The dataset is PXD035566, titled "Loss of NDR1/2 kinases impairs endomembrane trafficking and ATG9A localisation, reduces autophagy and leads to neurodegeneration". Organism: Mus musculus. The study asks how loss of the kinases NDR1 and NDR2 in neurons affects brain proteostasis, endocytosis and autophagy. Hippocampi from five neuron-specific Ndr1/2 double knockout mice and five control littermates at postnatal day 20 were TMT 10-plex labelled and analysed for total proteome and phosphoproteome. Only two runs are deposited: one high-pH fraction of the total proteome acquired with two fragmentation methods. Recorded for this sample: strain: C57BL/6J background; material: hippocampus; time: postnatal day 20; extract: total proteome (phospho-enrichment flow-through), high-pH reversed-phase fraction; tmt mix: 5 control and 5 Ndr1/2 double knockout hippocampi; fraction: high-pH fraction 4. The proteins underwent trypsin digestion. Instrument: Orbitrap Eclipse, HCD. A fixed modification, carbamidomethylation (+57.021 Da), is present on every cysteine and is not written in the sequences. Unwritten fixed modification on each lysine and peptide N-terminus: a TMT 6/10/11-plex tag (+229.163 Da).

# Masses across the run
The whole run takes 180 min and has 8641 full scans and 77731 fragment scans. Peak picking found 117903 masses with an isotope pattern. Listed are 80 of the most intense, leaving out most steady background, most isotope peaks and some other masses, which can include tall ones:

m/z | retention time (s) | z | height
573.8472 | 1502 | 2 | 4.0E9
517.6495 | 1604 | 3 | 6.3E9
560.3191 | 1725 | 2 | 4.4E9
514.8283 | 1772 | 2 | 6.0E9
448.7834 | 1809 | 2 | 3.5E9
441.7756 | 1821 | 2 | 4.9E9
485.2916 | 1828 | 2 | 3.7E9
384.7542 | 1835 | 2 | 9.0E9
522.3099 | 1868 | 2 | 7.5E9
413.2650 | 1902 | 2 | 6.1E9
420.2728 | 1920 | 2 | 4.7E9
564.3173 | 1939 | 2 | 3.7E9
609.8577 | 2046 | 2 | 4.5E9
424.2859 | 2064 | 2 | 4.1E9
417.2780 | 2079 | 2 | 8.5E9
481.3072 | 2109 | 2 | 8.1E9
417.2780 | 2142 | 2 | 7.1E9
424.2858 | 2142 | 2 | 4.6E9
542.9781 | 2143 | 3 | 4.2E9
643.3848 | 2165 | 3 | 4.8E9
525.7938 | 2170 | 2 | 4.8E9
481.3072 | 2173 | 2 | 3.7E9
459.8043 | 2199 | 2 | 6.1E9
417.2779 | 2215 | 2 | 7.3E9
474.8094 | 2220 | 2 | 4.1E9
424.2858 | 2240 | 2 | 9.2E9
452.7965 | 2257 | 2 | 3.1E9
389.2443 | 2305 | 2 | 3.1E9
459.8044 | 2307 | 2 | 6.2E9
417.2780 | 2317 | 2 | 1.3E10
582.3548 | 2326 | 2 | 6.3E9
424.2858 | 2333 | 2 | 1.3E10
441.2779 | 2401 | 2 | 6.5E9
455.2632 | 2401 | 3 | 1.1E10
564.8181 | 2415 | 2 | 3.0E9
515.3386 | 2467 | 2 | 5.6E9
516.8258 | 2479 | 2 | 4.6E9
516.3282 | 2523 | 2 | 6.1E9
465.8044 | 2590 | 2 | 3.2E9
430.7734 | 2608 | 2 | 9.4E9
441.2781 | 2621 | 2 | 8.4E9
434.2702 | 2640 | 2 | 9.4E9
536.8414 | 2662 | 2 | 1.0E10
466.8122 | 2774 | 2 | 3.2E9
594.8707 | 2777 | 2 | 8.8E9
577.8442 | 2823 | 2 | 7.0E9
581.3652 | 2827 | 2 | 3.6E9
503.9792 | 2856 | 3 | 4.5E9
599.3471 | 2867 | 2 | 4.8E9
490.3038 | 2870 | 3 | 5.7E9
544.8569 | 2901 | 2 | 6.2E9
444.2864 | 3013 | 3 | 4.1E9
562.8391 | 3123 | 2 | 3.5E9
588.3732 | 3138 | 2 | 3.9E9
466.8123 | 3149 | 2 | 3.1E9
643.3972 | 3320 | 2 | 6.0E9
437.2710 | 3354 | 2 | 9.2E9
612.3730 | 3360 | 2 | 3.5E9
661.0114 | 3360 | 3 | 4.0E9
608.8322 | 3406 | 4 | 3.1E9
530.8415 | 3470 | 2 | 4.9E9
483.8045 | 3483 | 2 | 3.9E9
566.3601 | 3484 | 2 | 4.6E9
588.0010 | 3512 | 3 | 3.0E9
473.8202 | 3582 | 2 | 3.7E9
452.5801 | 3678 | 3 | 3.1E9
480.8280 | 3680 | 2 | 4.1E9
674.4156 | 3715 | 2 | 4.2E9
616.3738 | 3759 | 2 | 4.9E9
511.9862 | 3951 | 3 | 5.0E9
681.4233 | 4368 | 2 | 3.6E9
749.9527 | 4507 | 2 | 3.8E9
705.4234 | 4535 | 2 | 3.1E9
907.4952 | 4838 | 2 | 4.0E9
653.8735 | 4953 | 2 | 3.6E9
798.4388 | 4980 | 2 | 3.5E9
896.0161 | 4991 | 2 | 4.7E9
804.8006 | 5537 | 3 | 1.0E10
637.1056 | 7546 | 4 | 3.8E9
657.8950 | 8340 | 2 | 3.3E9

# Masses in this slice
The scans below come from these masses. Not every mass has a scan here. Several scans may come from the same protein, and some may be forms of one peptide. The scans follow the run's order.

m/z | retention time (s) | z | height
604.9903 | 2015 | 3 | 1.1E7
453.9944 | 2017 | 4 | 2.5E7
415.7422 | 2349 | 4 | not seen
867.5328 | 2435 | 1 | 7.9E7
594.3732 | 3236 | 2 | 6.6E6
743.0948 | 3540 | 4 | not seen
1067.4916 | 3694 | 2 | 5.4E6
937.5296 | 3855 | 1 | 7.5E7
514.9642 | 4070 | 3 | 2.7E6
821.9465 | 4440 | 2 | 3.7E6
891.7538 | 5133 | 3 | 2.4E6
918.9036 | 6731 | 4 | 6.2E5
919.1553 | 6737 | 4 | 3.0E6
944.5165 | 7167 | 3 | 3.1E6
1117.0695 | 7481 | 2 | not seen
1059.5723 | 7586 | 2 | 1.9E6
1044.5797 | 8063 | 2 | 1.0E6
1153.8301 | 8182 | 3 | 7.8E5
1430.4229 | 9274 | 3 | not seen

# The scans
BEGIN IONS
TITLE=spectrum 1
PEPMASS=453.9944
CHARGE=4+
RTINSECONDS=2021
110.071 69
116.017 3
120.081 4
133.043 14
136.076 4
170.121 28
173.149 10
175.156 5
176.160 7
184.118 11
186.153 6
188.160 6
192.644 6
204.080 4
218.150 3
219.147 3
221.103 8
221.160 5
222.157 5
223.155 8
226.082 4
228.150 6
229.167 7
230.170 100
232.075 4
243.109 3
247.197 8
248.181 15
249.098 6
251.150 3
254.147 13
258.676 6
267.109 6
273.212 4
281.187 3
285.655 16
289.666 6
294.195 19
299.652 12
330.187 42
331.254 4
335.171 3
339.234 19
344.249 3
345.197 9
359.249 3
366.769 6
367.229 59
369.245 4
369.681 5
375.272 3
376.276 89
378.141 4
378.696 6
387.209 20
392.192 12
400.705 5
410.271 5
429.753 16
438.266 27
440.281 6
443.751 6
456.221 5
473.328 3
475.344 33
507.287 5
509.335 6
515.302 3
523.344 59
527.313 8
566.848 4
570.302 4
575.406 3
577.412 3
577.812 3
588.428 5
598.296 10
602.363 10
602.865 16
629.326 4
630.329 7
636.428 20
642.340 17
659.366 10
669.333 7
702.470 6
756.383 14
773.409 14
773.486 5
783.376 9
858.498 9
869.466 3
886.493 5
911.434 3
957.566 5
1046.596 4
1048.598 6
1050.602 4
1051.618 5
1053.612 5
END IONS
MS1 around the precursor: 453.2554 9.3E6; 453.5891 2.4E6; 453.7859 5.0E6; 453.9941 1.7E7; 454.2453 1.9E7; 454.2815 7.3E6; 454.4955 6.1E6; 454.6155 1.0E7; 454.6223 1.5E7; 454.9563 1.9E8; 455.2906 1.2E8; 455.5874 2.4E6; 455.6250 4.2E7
Peptide call: HACANQEHIFK (high)
Marked peaks:
immonium H: 110.071
immonium F: 120.081
immonium C(cam): 133.043
b1 2+: 184.118
intact tag: 230.170
b3 2+: 299.652
b4 2+: 335.171
a1: 339.234
y1-NH3: 359.249
b1: 367.229
y1: 376.276
b5 2+: 392.192
a2: 410.271
b2: 438.266
b6 2+: 456.221
y6-NH3 2+: 507.287
y2: 523.344
a3: 570.302
b3: 598.296
y3: 636.428
b4: 669.333
y4: 773.486
b5: 783.376
b6: 911.434

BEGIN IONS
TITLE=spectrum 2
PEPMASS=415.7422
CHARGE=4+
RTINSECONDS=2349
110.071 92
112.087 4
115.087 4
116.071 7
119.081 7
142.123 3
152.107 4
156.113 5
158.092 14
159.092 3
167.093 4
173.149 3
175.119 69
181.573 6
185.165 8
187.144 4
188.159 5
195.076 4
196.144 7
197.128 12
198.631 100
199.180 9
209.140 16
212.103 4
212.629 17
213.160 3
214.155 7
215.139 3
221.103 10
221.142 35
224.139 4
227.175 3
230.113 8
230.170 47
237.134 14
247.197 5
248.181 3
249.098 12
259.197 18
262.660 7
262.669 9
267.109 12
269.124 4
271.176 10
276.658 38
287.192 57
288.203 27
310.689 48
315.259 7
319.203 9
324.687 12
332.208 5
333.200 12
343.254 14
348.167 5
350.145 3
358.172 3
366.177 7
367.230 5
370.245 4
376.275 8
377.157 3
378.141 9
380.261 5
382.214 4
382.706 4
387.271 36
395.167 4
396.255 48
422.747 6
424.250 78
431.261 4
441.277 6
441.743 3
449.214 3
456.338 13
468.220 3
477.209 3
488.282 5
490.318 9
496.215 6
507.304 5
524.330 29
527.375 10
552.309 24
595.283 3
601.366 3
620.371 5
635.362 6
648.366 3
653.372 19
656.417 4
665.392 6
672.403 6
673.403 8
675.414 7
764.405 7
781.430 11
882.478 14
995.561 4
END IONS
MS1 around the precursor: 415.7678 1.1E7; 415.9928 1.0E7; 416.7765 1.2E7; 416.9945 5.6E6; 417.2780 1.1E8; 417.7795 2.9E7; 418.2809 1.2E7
Peptide call: GHQLLTQEHVLR (high)
Marked peaks:
immonium H: 110.071
immonium R-NH3: 112.087
y1-NH3: 158.092
y1: 175.119
int(VL-CO): 185.165
int(LT-CO): 187.144
int(LT-H2O): 197.128
int(LL-CO): 199.180
int(HV-CO): 209.140
int(TQ-H2O): 212.103
b2 2+: 212.629
int(VL): 213.160
int(LT): 215.139
int(LL): 227.175
int(TQ): 230.113
intact tag: 230.170
int(HV): 237.134
int(EH-H2O): 249.098
a1: 259.197
y4 2+: 262.669
int(EH): 267.109
y2-NH3: 271.176
b3 2+: 276.658
b1: 287.192
y2: 288.203
b4-NH3 2+: 324.687
b4 2+: 333.200
int(EHV-H2O): 348.167
int(EHV): 366.177
y3-NH3: 370.245
int(QEH-H2O): 377.157
y6-H2O 2+: 382.214
y6-NH3 2+: 382.706
y3: 387.271
int(QEH): 395.167
a2: 396.255
b2: 424.250
b6-H2O 2+: 431.261
y7 2+: 441.743
int(TQEH): 496.215
y4-NH3: 507.304
y4: 524.330
b3: 552.309
y5-H2O: 635.362
b4-NH3: 648.366
y5: 653.372
b4: 665.392
y6-NH3: 764.405
y6: 781.430
y7: 882.478
y8: 995.561

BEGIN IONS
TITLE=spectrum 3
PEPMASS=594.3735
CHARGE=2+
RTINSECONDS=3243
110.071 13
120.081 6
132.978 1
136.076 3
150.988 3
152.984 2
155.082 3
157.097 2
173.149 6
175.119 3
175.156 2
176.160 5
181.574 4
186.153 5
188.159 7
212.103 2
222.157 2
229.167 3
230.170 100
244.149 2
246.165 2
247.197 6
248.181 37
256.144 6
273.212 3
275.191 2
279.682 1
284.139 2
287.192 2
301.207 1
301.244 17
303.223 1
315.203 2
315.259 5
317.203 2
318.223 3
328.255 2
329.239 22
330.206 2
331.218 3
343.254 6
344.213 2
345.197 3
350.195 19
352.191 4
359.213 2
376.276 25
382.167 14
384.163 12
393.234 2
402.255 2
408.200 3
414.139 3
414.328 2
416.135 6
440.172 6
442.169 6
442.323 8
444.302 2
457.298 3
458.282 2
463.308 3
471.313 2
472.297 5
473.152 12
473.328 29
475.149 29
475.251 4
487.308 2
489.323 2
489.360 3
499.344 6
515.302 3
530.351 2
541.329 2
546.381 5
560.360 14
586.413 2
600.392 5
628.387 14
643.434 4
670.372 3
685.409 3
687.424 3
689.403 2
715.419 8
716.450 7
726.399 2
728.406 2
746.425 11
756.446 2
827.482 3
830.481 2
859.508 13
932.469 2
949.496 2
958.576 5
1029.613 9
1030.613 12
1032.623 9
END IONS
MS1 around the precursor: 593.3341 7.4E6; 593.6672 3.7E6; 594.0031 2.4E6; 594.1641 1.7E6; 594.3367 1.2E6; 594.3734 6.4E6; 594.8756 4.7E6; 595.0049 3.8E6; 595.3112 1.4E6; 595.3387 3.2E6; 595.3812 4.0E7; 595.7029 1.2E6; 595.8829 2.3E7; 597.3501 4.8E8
Peptide call: VLGESPK (high)
Marked peaks:
intact tag: 230.170
a1: 301.244
b1: 329.239
y1: 376.276
a2: 414.328
b2: 442.323
y2: 473.328
b3: 499.344
y3: 560.360
a4: 600.392
b4: 628.387
a5: 687.424
y4: 689.403
b5: 715.419
y5: 746.425
y6: 859.508

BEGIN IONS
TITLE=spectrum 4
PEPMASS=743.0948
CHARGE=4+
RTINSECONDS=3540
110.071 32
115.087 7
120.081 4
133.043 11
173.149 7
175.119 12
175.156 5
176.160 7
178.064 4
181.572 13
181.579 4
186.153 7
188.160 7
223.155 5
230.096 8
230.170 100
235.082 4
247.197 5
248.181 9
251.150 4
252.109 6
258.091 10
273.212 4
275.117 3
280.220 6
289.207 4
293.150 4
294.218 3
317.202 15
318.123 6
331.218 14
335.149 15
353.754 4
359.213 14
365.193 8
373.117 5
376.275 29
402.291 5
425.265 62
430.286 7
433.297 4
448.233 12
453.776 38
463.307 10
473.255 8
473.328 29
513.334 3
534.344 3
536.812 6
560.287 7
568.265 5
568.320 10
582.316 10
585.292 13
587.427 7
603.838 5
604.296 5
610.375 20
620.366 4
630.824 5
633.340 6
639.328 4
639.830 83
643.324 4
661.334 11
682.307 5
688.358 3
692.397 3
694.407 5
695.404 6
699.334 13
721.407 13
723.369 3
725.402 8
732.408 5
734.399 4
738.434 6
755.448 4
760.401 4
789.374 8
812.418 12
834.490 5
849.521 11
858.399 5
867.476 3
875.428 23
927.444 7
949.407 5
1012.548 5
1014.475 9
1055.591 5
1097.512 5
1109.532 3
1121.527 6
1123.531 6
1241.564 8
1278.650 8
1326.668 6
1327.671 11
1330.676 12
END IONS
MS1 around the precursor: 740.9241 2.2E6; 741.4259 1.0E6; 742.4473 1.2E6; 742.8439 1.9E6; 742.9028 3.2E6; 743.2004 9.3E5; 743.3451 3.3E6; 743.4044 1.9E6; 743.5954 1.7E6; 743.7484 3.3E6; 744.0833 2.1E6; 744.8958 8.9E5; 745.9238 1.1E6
Peptide call: KFDGPCDPCQGSM[+15.9949]SDLNHICR with an M+1 precursor (high)
Marked peaks:
immonium H: 110.071
immonium F: 120.081
immonium C(cam): 133.043
y1: 175.119
intact tag: 230.170
y4 2+: 293.150
b1 2+: 294.218
y2-NH3: 318.123
y2: 335.149
int(LNH): 365.193
int(PCD): 373.117
b3 2+: 425.265
y3: 448.233
b4 2+: 453.776
y4-NH3: 568.265
b6 2+: 582.316
y4: 585.292
b1: 587.427
b7-H2O 2+: 630.824
b7 2+: 639.830
y5-NH3: 682.307
b8 2+: 688.358
y5: 699.334
y6: 812.418
b3: 849.521
y7: 927.444
y8: 1014.475
y9-CH4SO: 1097.512
y11-CH4SO: 1241.564
b7: 1278.650

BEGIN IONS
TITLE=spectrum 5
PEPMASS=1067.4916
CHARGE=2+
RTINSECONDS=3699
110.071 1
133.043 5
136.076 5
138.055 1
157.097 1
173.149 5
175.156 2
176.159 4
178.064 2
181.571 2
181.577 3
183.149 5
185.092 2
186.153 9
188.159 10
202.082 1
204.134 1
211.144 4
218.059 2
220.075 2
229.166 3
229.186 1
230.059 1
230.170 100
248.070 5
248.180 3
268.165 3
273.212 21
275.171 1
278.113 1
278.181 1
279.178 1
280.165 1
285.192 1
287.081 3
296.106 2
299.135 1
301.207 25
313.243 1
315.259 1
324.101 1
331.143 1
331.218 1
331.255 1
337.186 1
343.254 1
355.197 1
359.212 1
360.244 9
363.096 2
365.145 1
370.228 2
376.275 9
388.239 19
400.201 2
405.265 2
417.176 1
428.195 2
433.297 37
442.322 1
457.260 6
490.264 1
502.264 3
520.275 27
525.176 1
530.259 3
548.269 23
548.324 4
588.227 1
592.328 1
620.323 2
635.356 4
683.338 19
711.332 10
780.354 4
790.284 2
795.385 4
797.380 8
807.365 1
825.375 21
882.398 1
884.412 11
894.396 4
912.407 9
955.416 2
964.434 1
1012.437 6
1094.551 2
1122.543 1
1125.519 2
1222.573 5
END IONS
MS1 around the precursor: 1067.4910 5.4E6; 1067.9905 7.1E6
Peptide call: ASCYNSPLGCCSDGK (high)
Marked peaks:
immonium C(cam): 133.043
immonium Y: 136.076
int(SP-CO): 157.097
int(PL-CO): 183.149
int(SP): 185.092
int(NS): 202.082
int(PL): 211.144
int(GC): 218.059
int(SC-CO): 220.075
int(SC-H2O): 230.059
intact tag: 230.170
int(SC): 248.070
int(PLG): 268.165
a1: 273.212
int(YN): 278.113
int(CY-CO): 296.106
int(NSP): 299.135
b1: 301.207
int(CY): 324.101
int(LGC): 331.143
int(SPLG): 355.197
a2: 360.244
int(CSD): 363.096
int(YNS): 365.145
b2-H2O: 370.228
y1: 376.275
b2: 388.239
int(PLGC): 428.195
y2: 433.297
a3: 520.275
int(SCYN): 525.176
b3-H2O: 530.259
b3: 548.269
y3: 548.324
int(PLGCC): 588.227
y4: 635.356
a4: 683.338
b4: 711.332
y5: 795.385
a5: 797.380
b5-H2O: 807.365
b5: 825.375
a6: 884.412
b6-H2O: 894.396
b6: 912.407
y6: 955.416
y7: 1012.437
a8: 1094.551
b8: 1122.543
y8: 1125.519
y9: 1222.573

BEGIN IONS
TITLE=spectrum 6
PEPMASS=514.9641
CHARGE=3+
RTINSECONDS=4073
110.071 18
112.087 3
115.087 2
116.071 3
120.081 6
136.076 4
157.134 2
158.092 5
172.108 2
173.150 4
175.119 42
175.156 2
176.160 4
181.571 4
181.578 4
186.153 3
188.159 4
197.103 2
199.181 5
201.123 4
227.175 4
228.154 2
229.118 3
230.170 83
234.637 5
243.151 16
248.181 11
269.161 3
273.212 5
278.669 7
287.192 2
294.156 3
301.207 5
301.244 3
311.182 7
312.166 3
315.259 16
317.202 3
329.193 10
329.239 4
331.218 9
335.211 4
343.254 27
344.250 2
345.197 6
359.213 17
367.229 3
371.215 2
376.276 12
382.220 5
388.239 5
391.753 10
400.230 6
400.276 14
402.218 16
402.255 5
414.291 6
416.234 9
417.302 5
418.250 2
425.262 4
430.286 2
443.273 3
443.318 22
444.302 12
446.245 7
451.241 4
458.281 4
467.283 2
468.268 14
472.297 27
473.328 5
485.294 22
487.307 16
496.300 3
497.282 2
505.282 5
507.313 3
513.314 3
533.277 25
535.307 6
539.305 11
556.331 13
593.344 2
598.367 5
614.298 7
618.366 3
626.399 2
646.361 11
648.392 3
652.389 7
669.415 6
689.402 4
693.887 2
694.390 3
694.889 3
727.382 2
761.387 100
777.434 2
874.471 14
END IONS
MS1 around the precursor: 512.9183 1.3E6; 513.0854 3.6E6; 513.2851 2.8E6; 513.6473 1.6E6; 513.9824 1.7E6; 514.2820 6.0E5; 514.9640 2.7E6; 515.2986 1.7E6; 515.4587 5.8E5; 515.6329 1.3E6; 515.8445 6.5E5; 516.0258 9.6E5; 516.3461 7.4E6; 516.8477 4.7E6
Peptide call: ESSLDILAPGRR (high)
Marked peaks:
immonium R-NH3: 112.087
y1-NH3: 158.092
y1: 175.119
int(IL-CO): 199.181
int(SL): 201.123
int(IL): 227.175
int(LD): 229.118
intact tag: 230.170
y4-NH3 2+: 234.637
y4 2+: 243.151
y5 2+: 278.669
int(PGR): 311.182
y2: 331.218
y6 2+: 335.211
b1: 359.213
y3-NH3: 371.215
int(APGR): 382.220
y3: 388.239
y7 2+: 391.753
a2: 418.250
b2: 446.245
y4-H2O: 467.283
y4-NH3: 468.268
y4: 485.294
a3: 505.282
b3: 533.277
y5-NH3: 539.305
y5: 556.331
a4: 618.366
b4: 646.361
y6-NH3: 652.389
y6: 669.415
b5: 761.387
b6: 874.471

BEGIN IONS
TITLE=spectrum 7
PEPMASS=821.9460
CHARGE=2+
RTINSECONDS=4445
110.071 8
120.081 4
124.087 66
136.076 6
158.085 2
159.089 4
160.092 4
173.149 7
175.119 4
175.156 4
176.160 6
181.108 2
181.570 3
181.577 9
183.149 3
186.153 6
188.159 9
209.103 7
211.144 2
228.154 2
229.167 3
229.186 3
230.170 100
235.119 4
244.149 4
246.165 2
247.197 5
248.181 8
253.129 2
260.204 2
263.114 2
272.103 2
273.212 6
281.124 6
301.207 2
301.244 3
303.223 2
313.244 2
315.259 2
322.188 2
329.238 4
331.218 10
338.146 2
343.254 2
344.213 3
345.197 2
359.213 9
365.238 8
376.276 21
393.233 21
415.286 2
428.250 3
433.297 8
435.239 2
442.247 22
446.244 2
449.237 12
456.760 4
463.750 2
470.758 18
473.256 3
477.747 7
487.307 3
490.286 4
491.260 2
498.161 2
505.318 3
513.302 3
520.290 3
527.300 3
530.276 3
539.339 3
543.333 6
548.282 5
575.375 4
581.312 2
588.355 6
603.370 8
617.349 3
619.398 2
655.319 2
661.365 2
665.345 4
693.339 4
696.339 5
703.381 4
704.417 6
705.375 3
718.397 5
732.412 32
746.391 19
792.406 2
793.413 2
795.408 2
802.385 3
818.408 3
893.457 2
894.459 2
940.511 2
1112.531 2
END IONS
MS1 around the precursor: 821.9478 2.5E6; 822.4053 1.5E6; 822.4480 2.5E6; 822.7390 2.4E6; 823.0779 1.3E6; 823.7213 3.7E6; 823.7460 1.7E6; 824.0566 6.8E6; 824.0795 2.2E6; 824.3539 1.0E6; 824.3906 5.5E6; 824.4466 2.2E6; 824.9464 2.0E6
Peptide call: ENGYVTMSVGK (fairly high)
Marked peaks:
immonium Y: 136.076
intact tag: 230.170
a1: 331.218
b1: 359.213
y1: 376.276
y2-H2O: 415.286
y2: 433.297
b2: 473.256
b3: 530.276
y4: 619.398
a4: 665.345
b4: 693.339
b5: 792.406
b6: 893.457
b6 M+1: 894.459

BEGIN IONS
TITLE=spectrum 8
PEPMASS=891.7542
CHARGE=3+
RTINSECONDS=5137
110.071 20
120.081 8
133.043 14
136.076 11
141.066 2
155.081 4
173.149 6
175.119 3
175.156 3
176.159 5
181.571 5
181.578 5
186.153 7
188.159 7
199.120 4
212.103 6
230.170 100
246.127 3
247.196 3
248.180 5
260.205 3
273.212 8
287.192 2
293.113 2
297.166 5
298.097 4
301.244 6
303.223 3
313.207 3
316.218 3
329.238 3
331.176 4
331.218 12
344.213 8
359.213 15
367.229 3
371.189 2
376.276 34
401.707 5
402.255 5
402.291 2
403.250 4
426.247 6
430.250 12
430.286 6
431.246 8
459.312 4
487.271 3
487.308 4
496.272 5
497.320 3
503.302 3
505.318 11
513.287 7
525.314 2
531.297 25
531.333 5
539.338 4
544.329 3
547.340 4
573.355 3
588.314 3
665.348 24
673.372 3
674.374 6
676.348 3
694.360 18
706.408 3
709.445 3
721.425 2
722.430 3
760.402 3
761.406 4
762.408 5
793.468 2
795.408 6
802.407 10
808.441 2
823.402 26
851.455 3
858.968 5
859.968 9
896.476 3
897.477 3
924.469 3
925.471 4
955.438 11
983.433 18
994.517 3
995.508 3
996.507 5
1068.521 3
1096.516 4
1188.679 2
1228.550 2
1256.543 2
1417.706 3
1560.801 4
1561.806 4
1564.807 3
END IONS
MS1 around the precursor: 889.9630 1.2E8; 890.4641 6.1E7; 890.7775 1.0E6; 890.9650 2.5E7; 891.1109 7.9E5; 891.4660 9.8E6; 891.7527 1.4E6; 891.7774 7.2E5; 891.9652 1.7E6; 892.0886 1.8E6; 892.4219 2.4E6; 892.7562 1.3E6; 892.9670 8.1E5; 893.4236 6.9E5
Peptide call: EATYECLCPGGFSGLHCEK (high)
Marked peaks:
immonium H: 110.071
immonium F: 120.081
immonium C(cam): 133.043
immonium Y: 136.076
int(PG): 155.081
int(PGG): 212.103
intact tag: 230.170
int(YE): 293.113
int(HC): 298.097
a1: 331.218
b1: 359.213
y1: 376.276
y4 2+: 401.707
a2: 402.255
b2: 430.250
y2-H2O: 487.308
a3: 503.302
y2: 505.318
b3-H2O: 513.287
b3: 531.297
y3: 665.348
b4-H2O: 676.348
b4: 694.360
a5: 795.408
y4: 802.407
b5: 823.402
y5-H2O: 897.477
a6: 955.438
b6: 983.433
a7: 1068.521
b7: 1096.516
a8: 1228.550
b8: 1256.543
y11: 1417.706

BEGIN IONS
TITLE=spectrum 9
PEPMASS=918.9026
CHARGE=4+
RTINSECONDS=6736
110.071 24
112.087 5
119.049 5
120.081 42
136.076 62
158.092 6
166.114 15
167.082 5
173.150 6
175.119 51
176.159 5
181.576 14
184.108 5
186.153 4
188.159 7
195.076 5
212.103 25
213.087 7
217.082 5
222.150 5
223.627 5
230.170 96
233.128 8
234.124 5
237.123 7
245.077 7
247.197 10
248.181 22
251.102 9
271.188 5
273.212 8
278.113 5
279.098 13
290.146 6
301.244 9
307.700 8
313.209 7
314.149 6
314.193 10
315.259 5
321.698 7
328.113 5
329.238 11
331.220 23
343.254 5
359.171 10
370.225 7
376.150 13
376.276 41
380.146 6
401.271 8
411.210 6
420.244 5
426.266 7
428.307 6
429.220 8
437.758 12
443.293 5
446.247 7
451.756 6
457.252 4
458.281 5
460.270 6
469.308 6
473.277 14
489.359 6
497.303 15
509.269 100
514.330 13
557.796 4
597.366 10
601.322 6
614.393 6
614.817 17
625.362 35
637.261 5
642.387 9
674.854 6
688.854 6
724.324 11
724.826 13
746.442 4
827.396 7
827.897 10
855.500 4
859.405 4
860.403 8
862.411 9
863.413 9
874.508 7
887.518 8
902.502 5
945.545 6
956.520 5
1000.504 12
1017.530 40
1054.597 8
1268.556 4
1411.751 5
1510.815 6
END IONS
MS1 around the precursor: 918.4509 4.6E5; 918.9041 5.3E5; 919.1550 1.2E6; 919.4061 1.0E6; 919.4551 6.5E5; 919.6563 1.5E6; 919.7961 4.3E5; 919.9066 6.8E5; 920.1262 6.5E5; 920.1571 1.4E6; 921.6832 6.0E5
Peptide call: GRAQPYDPNFYDETYDYGGFTMM[+15.9949]FDDRR (low) or GRAQPYDPNFYDETYDYGGFTM[+15.9949]MFDDRR (low)
Positional isomers that this scan does not fully resolve.
Marked peaks under the best match:
immonium R-NH3: 112.087
immonium F: 120.081
immonium Y: 136.076
y1-NH3: 158.092
y2 2+: 166.114
y1: 175.119
int(PN-CO): 184.108
int(PN): 212.103
int(DP): 213.087
int(DE-CO): 217.082
b2 2+: 222.150
y3 2+: 223.627
intact tag: 230.170
int(DE): 245.077
int(YD-CO): 251.102
int(YGG): 278.113
int(YD): 279.098
y2-H2O: 313.209
y2-NH3: 314.193
b4 2+: 321.698
y2: 331.220
int(PNF): 359.171
b5 2+: 370.225
int(PYD): 376.150
int(TYD): 380.146
b2-NH3: 426.266
y3-NH3: 429.220
b2: 443.293
y3: 446.247
b6 2+: 451.756
b3-NH3: 497.303
b7 2+: 509.269
b3: 514.330
b8 2+: 557.796
a4: 614.393
b9 2+: 614.817
b4-NH3: 625.362
int(PNFYD): 637.261
b4: 642.387
b12 2+: 827.396
b12 2+ M+1: 827.897
a6: 874.508
b6: 902.502
b7-NH3: 1000.504
b7: 1017.530

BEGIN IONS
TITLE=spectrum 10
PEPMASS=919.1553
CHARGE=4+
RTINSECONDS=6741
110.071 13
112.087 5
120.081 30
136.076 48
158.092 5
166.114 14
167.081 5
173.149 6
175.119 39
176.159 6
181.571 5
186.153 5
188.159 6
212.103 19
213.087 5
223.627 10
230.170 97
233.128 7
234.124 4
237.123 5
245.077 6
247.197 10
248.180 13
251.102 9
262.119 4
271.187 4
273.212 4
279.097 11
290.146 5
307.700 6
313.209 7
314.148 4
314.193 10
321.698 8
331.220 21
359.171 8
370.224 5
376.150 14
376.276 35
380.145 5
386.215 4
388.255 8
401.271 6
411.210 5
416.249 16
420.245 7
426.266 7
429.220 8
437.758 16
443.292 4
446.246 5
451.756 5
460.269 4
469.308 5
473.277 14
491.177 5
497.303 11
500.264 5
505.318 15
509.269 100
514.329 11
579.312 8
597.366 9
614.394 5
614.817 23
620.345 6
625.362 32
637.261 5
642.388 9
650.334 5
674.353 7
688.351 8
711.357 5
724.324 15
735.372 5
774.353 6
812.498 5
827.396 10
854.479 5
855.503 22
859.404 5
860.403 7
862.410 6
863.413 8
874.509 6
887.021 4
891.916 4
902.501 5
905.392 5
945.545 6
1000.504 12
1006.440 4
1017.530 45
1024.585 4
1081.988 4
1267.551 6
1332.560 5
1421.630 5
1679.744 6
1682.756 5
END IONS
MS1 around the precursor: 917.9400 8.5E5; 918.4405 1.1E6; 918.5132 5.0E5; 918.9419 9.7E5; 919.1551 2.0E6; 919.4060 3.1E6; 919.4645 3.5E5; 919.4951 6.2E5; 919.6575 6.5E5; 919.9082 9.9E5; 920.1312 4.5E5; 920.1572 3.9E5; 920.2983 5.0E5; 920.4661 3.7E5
Peptide call: GRAQPYDPNFYDETYDYGGFTMM[+15.9949]FDDRR with an M+1 precursor (low) or GRAQPYDPNFYDETYDYGGFTM[+15.9949]MFDDRR with an M+1 precursor (low)
Positional isomers that this scan does not fully resolve.
Marked peaks under the best match:
immonium R-NH3: 112.087
immonium F: 120.081
immonium Y: 136.076
y1-NH3: 158.092
y2 2+: 166.114
y1: 175.119
int(PN): 212.103
int(DP): 213.087
y3 2+: 223.627
intact tag: 230.170
int(NF-CO): 234.124
int(DE): 245.077
int(YD-CO): 251.102
int(NF): 262.119
int(YD): 279.097
y2-H2O: 313.209
y2-NH3: 314.193
b4 2+: 321.698
y2: 331.220
int(PNF): 359.171
b5 2+: 370.224
int(PYD): 376.150
int(TYD): 380.145
b2-NH3: 426.266
y3-NH3: 429.220
b2: 443.292
y3: 446.246
b6 2+: 451.756
b3-NH3: 497.303
b7-H2O 2+: 500.264
b7 2+: 509.269
b3: 514.329
a4: 614.394
b9 2+: 614.817
b4-NH3: 625.362
int(PNFYD): 637.261
b4: 642.388
b10 2+: 688.351
b12 2+: 827.396
a6: 874.509
b13 2+: 891.916
b6: 902.501
b7-NH3: 1000.504
b7: 1017.530

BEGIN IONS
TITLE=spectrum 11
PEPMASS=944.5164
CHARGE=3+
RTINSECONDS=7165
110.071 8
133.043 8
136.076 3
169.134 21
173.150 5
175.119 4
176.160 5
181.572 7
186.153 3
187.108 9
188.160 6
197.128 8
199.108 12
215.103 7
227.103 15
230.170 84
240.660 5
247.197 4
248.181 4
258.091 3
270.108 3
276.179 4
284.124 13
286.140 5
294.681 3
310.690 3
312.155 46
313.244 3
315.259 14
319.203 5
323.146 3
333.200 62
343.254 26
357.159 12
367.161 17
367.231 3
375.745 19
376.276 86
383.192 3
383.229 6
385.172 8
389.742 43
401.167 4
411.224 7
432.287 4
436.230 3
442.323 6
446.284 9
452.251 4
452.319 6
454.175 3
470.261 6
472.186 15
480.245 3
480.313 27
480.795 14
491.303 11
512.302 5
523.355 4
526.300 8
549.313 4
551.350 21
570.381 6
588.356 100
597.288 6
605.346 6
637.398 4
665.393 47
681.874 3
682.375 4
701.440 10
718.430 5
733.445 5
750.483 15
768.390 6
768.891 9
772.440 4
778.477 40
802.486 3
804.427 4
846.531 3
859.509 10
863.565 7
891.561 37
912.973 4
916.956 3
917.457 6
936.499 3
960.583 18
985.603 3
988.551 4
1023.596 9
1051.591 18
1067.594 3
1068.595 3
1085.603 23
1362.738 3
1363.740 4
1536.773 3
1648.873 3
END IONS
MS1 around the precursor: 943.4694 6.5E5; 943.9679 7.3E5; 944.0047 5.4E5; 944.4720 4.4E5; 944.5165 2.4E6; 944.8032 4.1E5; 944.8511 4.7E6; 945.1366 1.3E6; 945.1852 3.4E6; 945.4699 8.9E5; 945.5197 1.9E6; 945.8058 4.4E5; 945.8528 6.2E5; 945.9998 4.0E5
Peptide call: LHANLLCPVDVADVPEGTLPDK (high)
Marked peaks:
immonium H: 110.071
immonium C(cam): 133.043
int(PV-CO): 169.134
int(VD-CO): 187.108
int(PV): 197.128
int(PE-CO): 199.108
int(VD): 215.103
int(PE): 227.103
intact tag: 230.170
b2 2+: 240.660
int(CP): 258.091
b3 2+: 276.179
int(PEG): 284.124
int(DVA): 286.140
y3 2+: 294.681
int(PVD): 312.155
a1: 315.259
int(HAN): 323.146
b4 2+: 333.200
b1: 343.254
int(CPV): 357.159
y1: 376.276
int(ADVP): 383.192
int(PEGT): 385.172
b5 2+: 389.742
int(DVAD): 401.167
int(PVDV): 411.224
int(HANL): 436.230
b6 2+: 446.284
a2: 452.319
int(CPVD): 472.186
b2: 480.313
y2: 491.303
a3: 523.355
b7 2+: 526.300
b3: 551.350
y3: 588.356
int(PVDVAD): 597.288
a4: 637.398
b4: 665.393
b10 2+: 681.874
b10 2+ M+1: 682.375
y4: 701.440
a5: 750.483
b5: 778.477
y5: 802.486
y6: 859.509
a6: 863.565
b6: 891.561
y7: 988.551
a7: 1023.596
b7: 1051.591
y8-H2O: 1067.594
y8-H2O M+1: 1068.595
y8: 1085.603
b10: 1362.738
b10 M+1: 1363.740

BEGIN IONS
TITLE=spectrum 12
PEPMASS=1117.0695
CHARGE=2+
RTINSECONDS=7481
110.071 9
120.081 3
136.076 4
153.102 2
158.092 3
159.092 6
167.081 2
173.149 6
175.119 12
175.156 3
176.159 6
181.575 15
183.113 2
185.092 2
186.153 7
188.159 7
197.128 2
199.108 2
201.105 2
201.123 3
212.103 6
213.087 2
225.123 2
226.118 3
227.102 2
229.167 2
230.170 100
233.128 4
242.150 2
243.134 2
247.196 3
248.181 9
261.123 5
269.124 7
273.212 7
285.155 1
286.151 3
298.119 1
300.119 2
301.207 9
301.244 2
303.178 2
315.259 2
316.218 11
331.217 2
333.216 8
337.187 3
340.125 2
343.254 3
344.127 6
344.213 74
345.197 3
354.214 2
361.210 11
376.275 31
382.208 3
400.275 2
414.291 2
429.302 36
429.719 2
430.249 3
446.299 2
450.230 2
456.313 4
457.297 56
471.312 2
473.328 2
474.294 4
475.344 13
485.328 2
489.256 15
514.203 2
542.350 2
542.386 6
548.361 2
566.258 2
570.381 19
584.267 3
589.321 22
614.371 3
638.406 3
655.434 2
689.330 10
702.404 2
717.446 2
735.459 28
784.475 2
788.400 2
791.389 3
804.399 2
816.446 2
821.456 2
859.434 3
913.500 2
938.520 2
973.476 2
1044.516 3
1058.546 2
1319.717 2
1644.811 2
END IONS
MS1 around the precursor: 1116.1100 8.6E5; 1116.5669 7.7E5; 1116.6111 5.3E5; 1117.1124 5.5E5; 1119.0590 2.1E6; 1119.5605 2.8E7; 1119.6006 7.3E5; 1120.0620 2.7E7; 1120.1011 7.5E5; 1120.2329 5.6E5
Peptide call: MLDINNQQLELSDWQR with an M+1 precursor (fairly high)
Marked peaks:
y1-NH3: 158.092
immonium W: 159.092
y1: 175.119
intact tag: 230.170
y2-NH3: 286.151
y2: 303.178
a1: 333.216
b1: 361.210
a2: 446.299
b2: 474.294
y3: 489.256
b3: 589.321
b4: 702.404
y6: 804.399
b5: 816.446
b7: 1058.546

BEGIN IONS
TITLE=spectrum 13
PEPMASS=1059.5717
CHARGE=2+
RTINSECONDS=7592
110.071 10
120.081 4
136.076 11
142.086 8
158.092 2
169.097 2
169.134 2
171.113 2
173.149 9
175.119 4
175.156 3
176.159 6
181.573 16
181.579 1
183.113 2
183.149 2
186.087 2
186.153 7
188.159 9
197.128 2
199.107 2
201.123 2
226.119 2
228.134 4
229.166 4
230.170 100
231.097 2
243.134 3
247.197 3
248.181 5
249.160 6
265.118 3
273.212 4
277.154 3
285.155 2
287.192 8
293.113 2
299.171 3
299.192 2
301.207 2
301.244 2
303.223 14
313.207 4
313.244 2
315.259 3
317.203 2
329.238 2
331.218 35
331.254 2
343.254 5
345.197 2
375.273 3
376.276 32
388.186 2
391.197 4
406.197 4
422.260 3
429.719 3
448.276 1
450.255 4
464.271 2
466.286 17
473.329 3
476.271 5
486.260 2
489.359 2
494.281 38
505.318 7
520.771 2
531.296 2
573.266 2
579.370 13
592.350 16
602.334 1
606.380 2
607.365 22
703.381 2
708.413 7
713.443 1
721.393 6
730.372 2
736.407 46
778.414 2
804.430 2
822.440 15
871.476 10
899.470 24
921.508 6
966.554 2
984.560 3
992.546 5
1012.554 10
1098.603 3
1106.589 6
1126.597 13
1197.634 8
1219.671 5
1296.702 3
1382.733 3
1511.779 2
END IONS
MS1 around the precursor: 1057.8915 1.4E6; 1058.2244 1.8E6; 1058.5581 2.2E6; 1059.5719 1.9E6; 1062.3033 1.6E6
Peptide call: TYIEYLNAVTESEK (high)
Marked peaks:
immonium Y: 136.076
int(NA-CO): 158.092
int(AV): 171.113
int(VT-H2O): 183.113
int(NA): 186.087
int(VT): 201.123
int(LN): 228.134
intact tag: 230.170
int(TE): 231.097
int(IE): 243.134
int(YI-CO): 249.160
int(EY-CO): 265.118
int(YI): 277.154
int(NAV): 285.155
int(EY): 293.113
int(LNA): 299.171
a1: 303.223
b1: 331.218
y1: 376.276
int(YIE-H2O): 388.186
int(YLN): 391.197
int(YIE): 406.197
a2: 466.286
b2-H2O: 476.271
b2: 494.281
y2: 505.318
a3: 579.370
y3: 592.350
b3: 607.365
y4-H2O: 703.381
a4: 708.413
y4: 721.393
b4: 736.407
y5-H2O: 804.430
y5: 822.440
a5: 871.476
b5: 899.470
y6: 921.508
a6: 984.560
y7: 992.546
b6: 1012.554
a7: 1098.603
y8: 1106.589
b7: 1126.597
b8: 1197.634
y9: 1219.671
b9: 1296.702
y10: 1382.733
y11: 1511.779

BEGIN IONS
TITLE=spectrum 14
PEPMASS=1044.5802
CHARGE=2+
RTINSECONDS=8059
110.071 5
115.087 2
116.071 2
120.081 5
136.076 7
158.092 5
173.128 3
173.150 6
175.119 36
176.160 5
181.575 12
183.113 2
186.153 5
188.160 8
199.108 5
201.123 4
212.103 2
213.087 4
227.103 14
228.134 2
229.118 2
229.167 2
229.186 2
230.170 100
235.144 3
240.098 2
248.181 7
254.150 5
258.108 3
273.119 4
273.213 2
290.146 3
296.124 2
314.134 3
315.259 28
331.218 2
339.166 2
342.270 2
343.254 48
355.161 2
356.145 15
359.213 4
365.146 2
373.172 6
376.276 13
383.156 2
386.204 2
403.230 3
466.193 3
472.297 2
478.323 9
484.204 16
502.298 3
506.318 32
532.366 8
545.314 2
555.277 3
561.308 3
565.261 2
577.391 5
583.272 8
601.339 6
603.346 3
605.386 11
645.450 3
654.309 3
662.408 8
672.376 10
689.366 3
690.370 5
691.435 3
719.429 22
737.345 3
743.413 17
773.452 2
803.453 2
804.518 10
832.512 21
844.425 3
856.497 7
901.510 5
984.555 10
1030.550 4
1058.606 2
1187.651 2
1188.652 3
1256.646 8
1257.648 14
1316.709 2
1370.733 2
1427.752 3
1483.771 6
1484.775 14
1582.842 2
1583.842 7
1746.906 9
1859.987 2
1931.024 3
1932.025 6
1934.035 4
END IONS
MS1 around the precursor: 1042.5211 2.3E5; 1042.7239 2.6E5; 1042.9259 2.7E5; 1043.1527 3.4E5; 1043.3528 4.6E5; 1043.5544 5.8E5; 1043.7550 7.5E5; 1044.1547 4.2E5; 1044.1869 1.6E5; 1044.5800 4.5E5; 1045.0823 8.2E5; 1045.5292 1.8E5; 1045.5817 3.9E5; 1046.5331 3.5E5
Peptide call: LYVGGLPEEQVATVLDR (high)
Marked peaks:
immonium Y: 136.076
y1-NH3: 158.092
y1: 175.119
int(GGL): 228.134
intact tag: 230.170
y2-NH3: 273.119
y2: 290.146
a1: 315.259
b1: 343.254
int(PEE): 356.145
y3-NH3: 386.204
y3: 403.230
a2: 478.323
int(PEEQ): 484.204
y4: 502.298
b2: 506.318
a3: 577.391
int(PEEQV): 583.272
y5: 603.346
b3: 605.386
int(PEEQVA): 654.309
b4: 662.408
a5: 691.435
b5: 719.429
y7: 773.452
a6: 804.518
b6: 832.512
y8: 901.510
y9: 1030.550
b8: 1058.606
b9: 1187.651
b9 M+1: 1188.652
y11: 1256.646
y14: 1483.771
y15: 1582.842

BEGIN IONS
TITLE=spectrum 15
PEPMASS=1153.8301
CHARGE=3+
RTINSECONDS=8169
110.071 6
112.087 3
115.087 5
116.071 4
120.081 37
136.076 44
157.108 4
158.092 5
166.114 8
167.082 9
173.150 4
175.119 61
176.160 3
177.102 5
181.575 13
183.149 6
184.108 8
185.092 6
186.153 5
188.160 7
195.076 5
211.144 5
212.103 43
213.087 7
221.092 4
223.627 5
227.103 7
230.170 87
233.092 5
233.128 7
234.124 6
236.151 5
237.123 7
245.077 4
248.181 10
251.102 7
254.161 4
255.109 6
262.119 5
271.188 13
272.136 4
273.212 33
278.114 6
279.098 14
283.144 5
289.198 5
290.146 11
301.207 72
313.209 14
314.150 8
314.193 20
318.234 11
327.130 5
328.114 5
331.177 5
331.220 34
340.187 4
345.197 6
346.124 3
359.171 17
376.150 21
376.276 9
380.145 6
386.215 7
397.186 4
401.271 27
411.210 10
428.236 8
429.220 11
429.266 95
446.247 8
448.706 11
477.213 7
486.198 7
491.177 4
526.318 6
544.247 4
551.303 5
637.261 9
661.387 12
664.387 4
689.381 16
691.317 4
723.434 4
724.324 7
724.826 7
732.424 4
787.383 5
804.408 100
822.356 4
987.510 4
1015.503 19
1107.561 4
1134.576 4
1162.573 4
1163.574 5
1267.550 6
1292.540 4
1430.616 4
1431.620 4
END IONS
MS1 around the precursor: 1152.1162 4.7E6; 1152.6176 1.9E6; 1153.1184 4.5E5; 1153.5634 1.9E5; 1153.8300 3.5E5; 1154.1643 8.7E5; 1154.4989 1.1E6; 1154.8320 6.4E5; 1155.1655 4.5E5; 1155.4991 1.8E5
Peptide call: AQPYDPNFYDETYDYGGFTM[+15.9949]MFDDRR (medium) or AQPYDPNFYDETYDYGGFTMM[+15.9949]FDDRR (very low)
Positional isomers that this scan does not fully resolve.
Marked peaks under the best match:
immonium R-NH3: 112.087
immonium F: 120.081
immonium Y: 136.076
y1-H2O: 157.108
y1-NH3: 158.092
y2 2+: 166.114
y1: 175.119
int(PN-CO): 184.108
int(DP-CO): 185.092
int(PN): 212.103
int(DP): 213.087
int(YG): 221.092
y3 2+: 223.627
intact tag: 230.170
int(NF-CO): 234.124
int(DE): 245.077
int(YD-CO): 251.102
int(NF): 262.119
y4-H2O 2+: 272.136
a1: 273.212
int(YGG): 278.114
int(YD): 279.098
b1: 301.207
y2-H2O: 313.209
y2-NH3: 314.193
int(DPN): 327.130
int(DET-H2O): 328.114
y2: 331.220
int(DET): 346.124
int(PNF): 359.171
int(PYD): 376.150
int(TYD): 380.145
a2: 401.271
y3-H2O: 428.236
y3-NH3: 429.220
b2: 429.266
y3: 446.247
b3: 526.318
int(PNFYD): 637.261
a4: 661.387
b4: 689.381
y5-NH3: 691.317
b5-NH3: 787.383
b5: 804.408
y6-NH3: 822.356
a7: 987.510
b7: 1015.503
a8: 1134.576
b8: 1162.573
b8 M+1: 1163.574

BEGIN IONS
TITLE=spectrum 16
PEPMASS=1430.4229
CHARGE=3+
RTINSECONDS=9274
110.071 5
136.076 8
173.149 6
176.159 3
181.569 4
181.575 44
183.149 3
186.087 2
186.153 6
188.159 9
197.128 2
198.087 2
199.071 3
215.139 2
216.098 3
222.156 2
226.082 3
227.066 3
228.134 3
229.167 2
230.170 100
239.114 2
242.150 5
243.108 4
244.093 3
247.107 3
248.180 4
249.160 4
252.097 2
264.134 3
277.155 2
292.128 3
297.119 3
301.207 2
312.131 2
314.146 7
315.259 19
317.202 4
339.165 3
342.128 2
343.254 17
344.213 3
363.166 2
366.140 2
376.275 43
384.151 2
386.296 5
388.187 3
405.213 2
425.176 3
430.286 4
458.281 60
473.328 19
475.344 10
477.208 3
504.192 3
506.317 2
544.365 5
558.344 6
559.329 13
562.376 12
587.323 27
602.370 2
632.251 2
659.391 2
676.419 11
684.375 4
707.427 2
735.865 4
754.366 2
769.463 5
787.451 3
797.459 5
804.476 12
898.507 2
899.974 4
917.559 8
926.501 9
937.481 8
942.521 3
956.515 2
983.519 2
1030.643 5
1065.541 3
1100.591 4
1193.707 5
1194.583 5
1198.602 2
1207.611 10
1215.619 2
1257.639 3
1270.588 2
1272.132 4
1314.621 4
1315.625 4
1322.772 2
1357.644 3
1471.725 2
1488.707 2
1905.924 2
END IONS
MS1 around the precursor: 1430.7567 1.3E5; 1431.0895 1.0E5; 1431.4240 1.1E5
Peptide call: IDEPLEGSEDRIITITGTQ[+0.9840]DQIQNAQYLLQNSVK (low) or IDEPLEGSEDR[+0.9840]IITITGTQDQIQNAQYLLQNSVK (very low) or IDEPLEGSEDRIITITGTQDQIQNAQ[+0.9840]YLLQNSVK (very low)
Positional isomers that this scan does not fully resolve.
Marked peaks under the best match:
immonium Y: 136.076
int(NA): 186.087
int(IT-H2O): 197.128
int(IT): 215.139
int(DQ-CO): 216.098
intact tag: 230.170
int(QI): 242.150
int(QN): 243.108
int(DQ): 244.093
int(YL-CO): 249.160
int(QY-CO): 264.134
int(YL): 277.155
int(QY): 292.128
int(QNA): 314.146
a1: 315.259
int(DEP): 342.128
b1: 343.254
int(AQY): 363.166
y1: 376.275
int(QYL): 405.213
a2: 430.286
b2: 458.281
y2: 475.344
int(NAQY): 477.208
y3-H2O: 544.365
a3: 559.329
y3: 562.376
b3: 587.323
y4-NH3: 659.391
y4: 676.419
b4: 684.375
b11 2+: 735.865
a5: 769.463
y5-NH3: 787.451
b5: 797.459
y5: 804.476
a6: 898.507
y6: 917.559
b6: 926.501
b7: 983.519
y7: 1030.643
y8: 1193.707
b20-H2O 2+: 1198.602
b20 2+: 1207.611
b10: 1314.621
b10 M+1: 1315.625

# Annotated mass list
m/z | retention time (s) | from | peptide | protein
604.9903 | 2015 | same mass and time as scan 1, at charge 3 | HACANQEHIFK | Agrn
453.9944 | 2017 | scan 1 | HACANQEHIFK | Agrn
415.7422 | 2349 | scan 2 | GHQLLTQEHVLR | Agrn
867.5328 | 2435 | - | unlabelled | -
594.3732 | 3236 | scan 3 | VLGESPK | Agrn
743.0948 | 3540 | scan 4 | KFDGPCDPCQGSM[+15.9949]SDLNHICR with an M+1 precursor | Agrn
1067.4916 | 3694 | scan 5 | ASCYNSPLGCCSDGK | Agrn
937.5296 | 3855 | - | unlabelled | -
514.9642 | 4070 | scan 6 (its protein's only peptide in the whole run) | ESSLDILAPGRR | Plekhg5 (rests on one peptide)
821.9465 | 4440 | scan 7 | ENGYVTMSVGK | Ids
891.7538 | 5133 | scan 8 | EATYECLCPGGFSGLHCEK | Agrn
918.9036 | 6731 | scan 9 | GRAQPYDPNFYDETYDYGGFTMM[+15.9949]FDDRR (site uncertain) | Hnrnpk
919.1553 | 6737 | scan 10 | GRAQPYDPNFYDETYDYGGFTMM[+15.9949]FDDRR with an M+1 precursor (site uncertain) | Hnrnpk
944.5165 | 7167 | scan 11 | LHANLLCPVDVADVPEGTLPDK | Ids
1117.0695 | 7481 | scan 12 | MLDINNQQLELSDWQR with an M+1 precursor | Agrn
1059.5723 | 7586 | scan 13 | TYIEYLNAVTESEK | a variant or close relative of Agrn
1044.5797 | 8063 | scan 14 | LYVGGLPEEQVATVLDR | Agrn
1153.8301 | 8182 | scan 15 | AQPYDPNFYDETYDYGGFTM[+15.9949]MFDDRR (site uncertain) | Hnrnpk
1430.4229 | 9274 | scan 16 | IDEPLEGSEDRIITITGTQ[+0.9840]DQIQNAQYLLQNSVK (uncertain) | Hnrnpk, if the peptide is right

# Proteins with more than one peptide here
- Scans 1, 2, 3, 4, 5, 8, 12, 13 and 14: 9 peptides of Agrin (Agrn, A2ASQ1) or of its close relatives.
- Scans 7 and 11: 2 peptides of Iduronate 2-sulfatase (Ids, Q08890). These scans cover residues 127-137 and 180-201 of its 552 residues.
- Scans 9, 10 and 15: 2 peptides of Heterogeneous nuclear ribonucleoprotein K (Hnrnpk, P61979). These scans cover residues 220-247 of its 463 residues. Scan 16 may belong here too.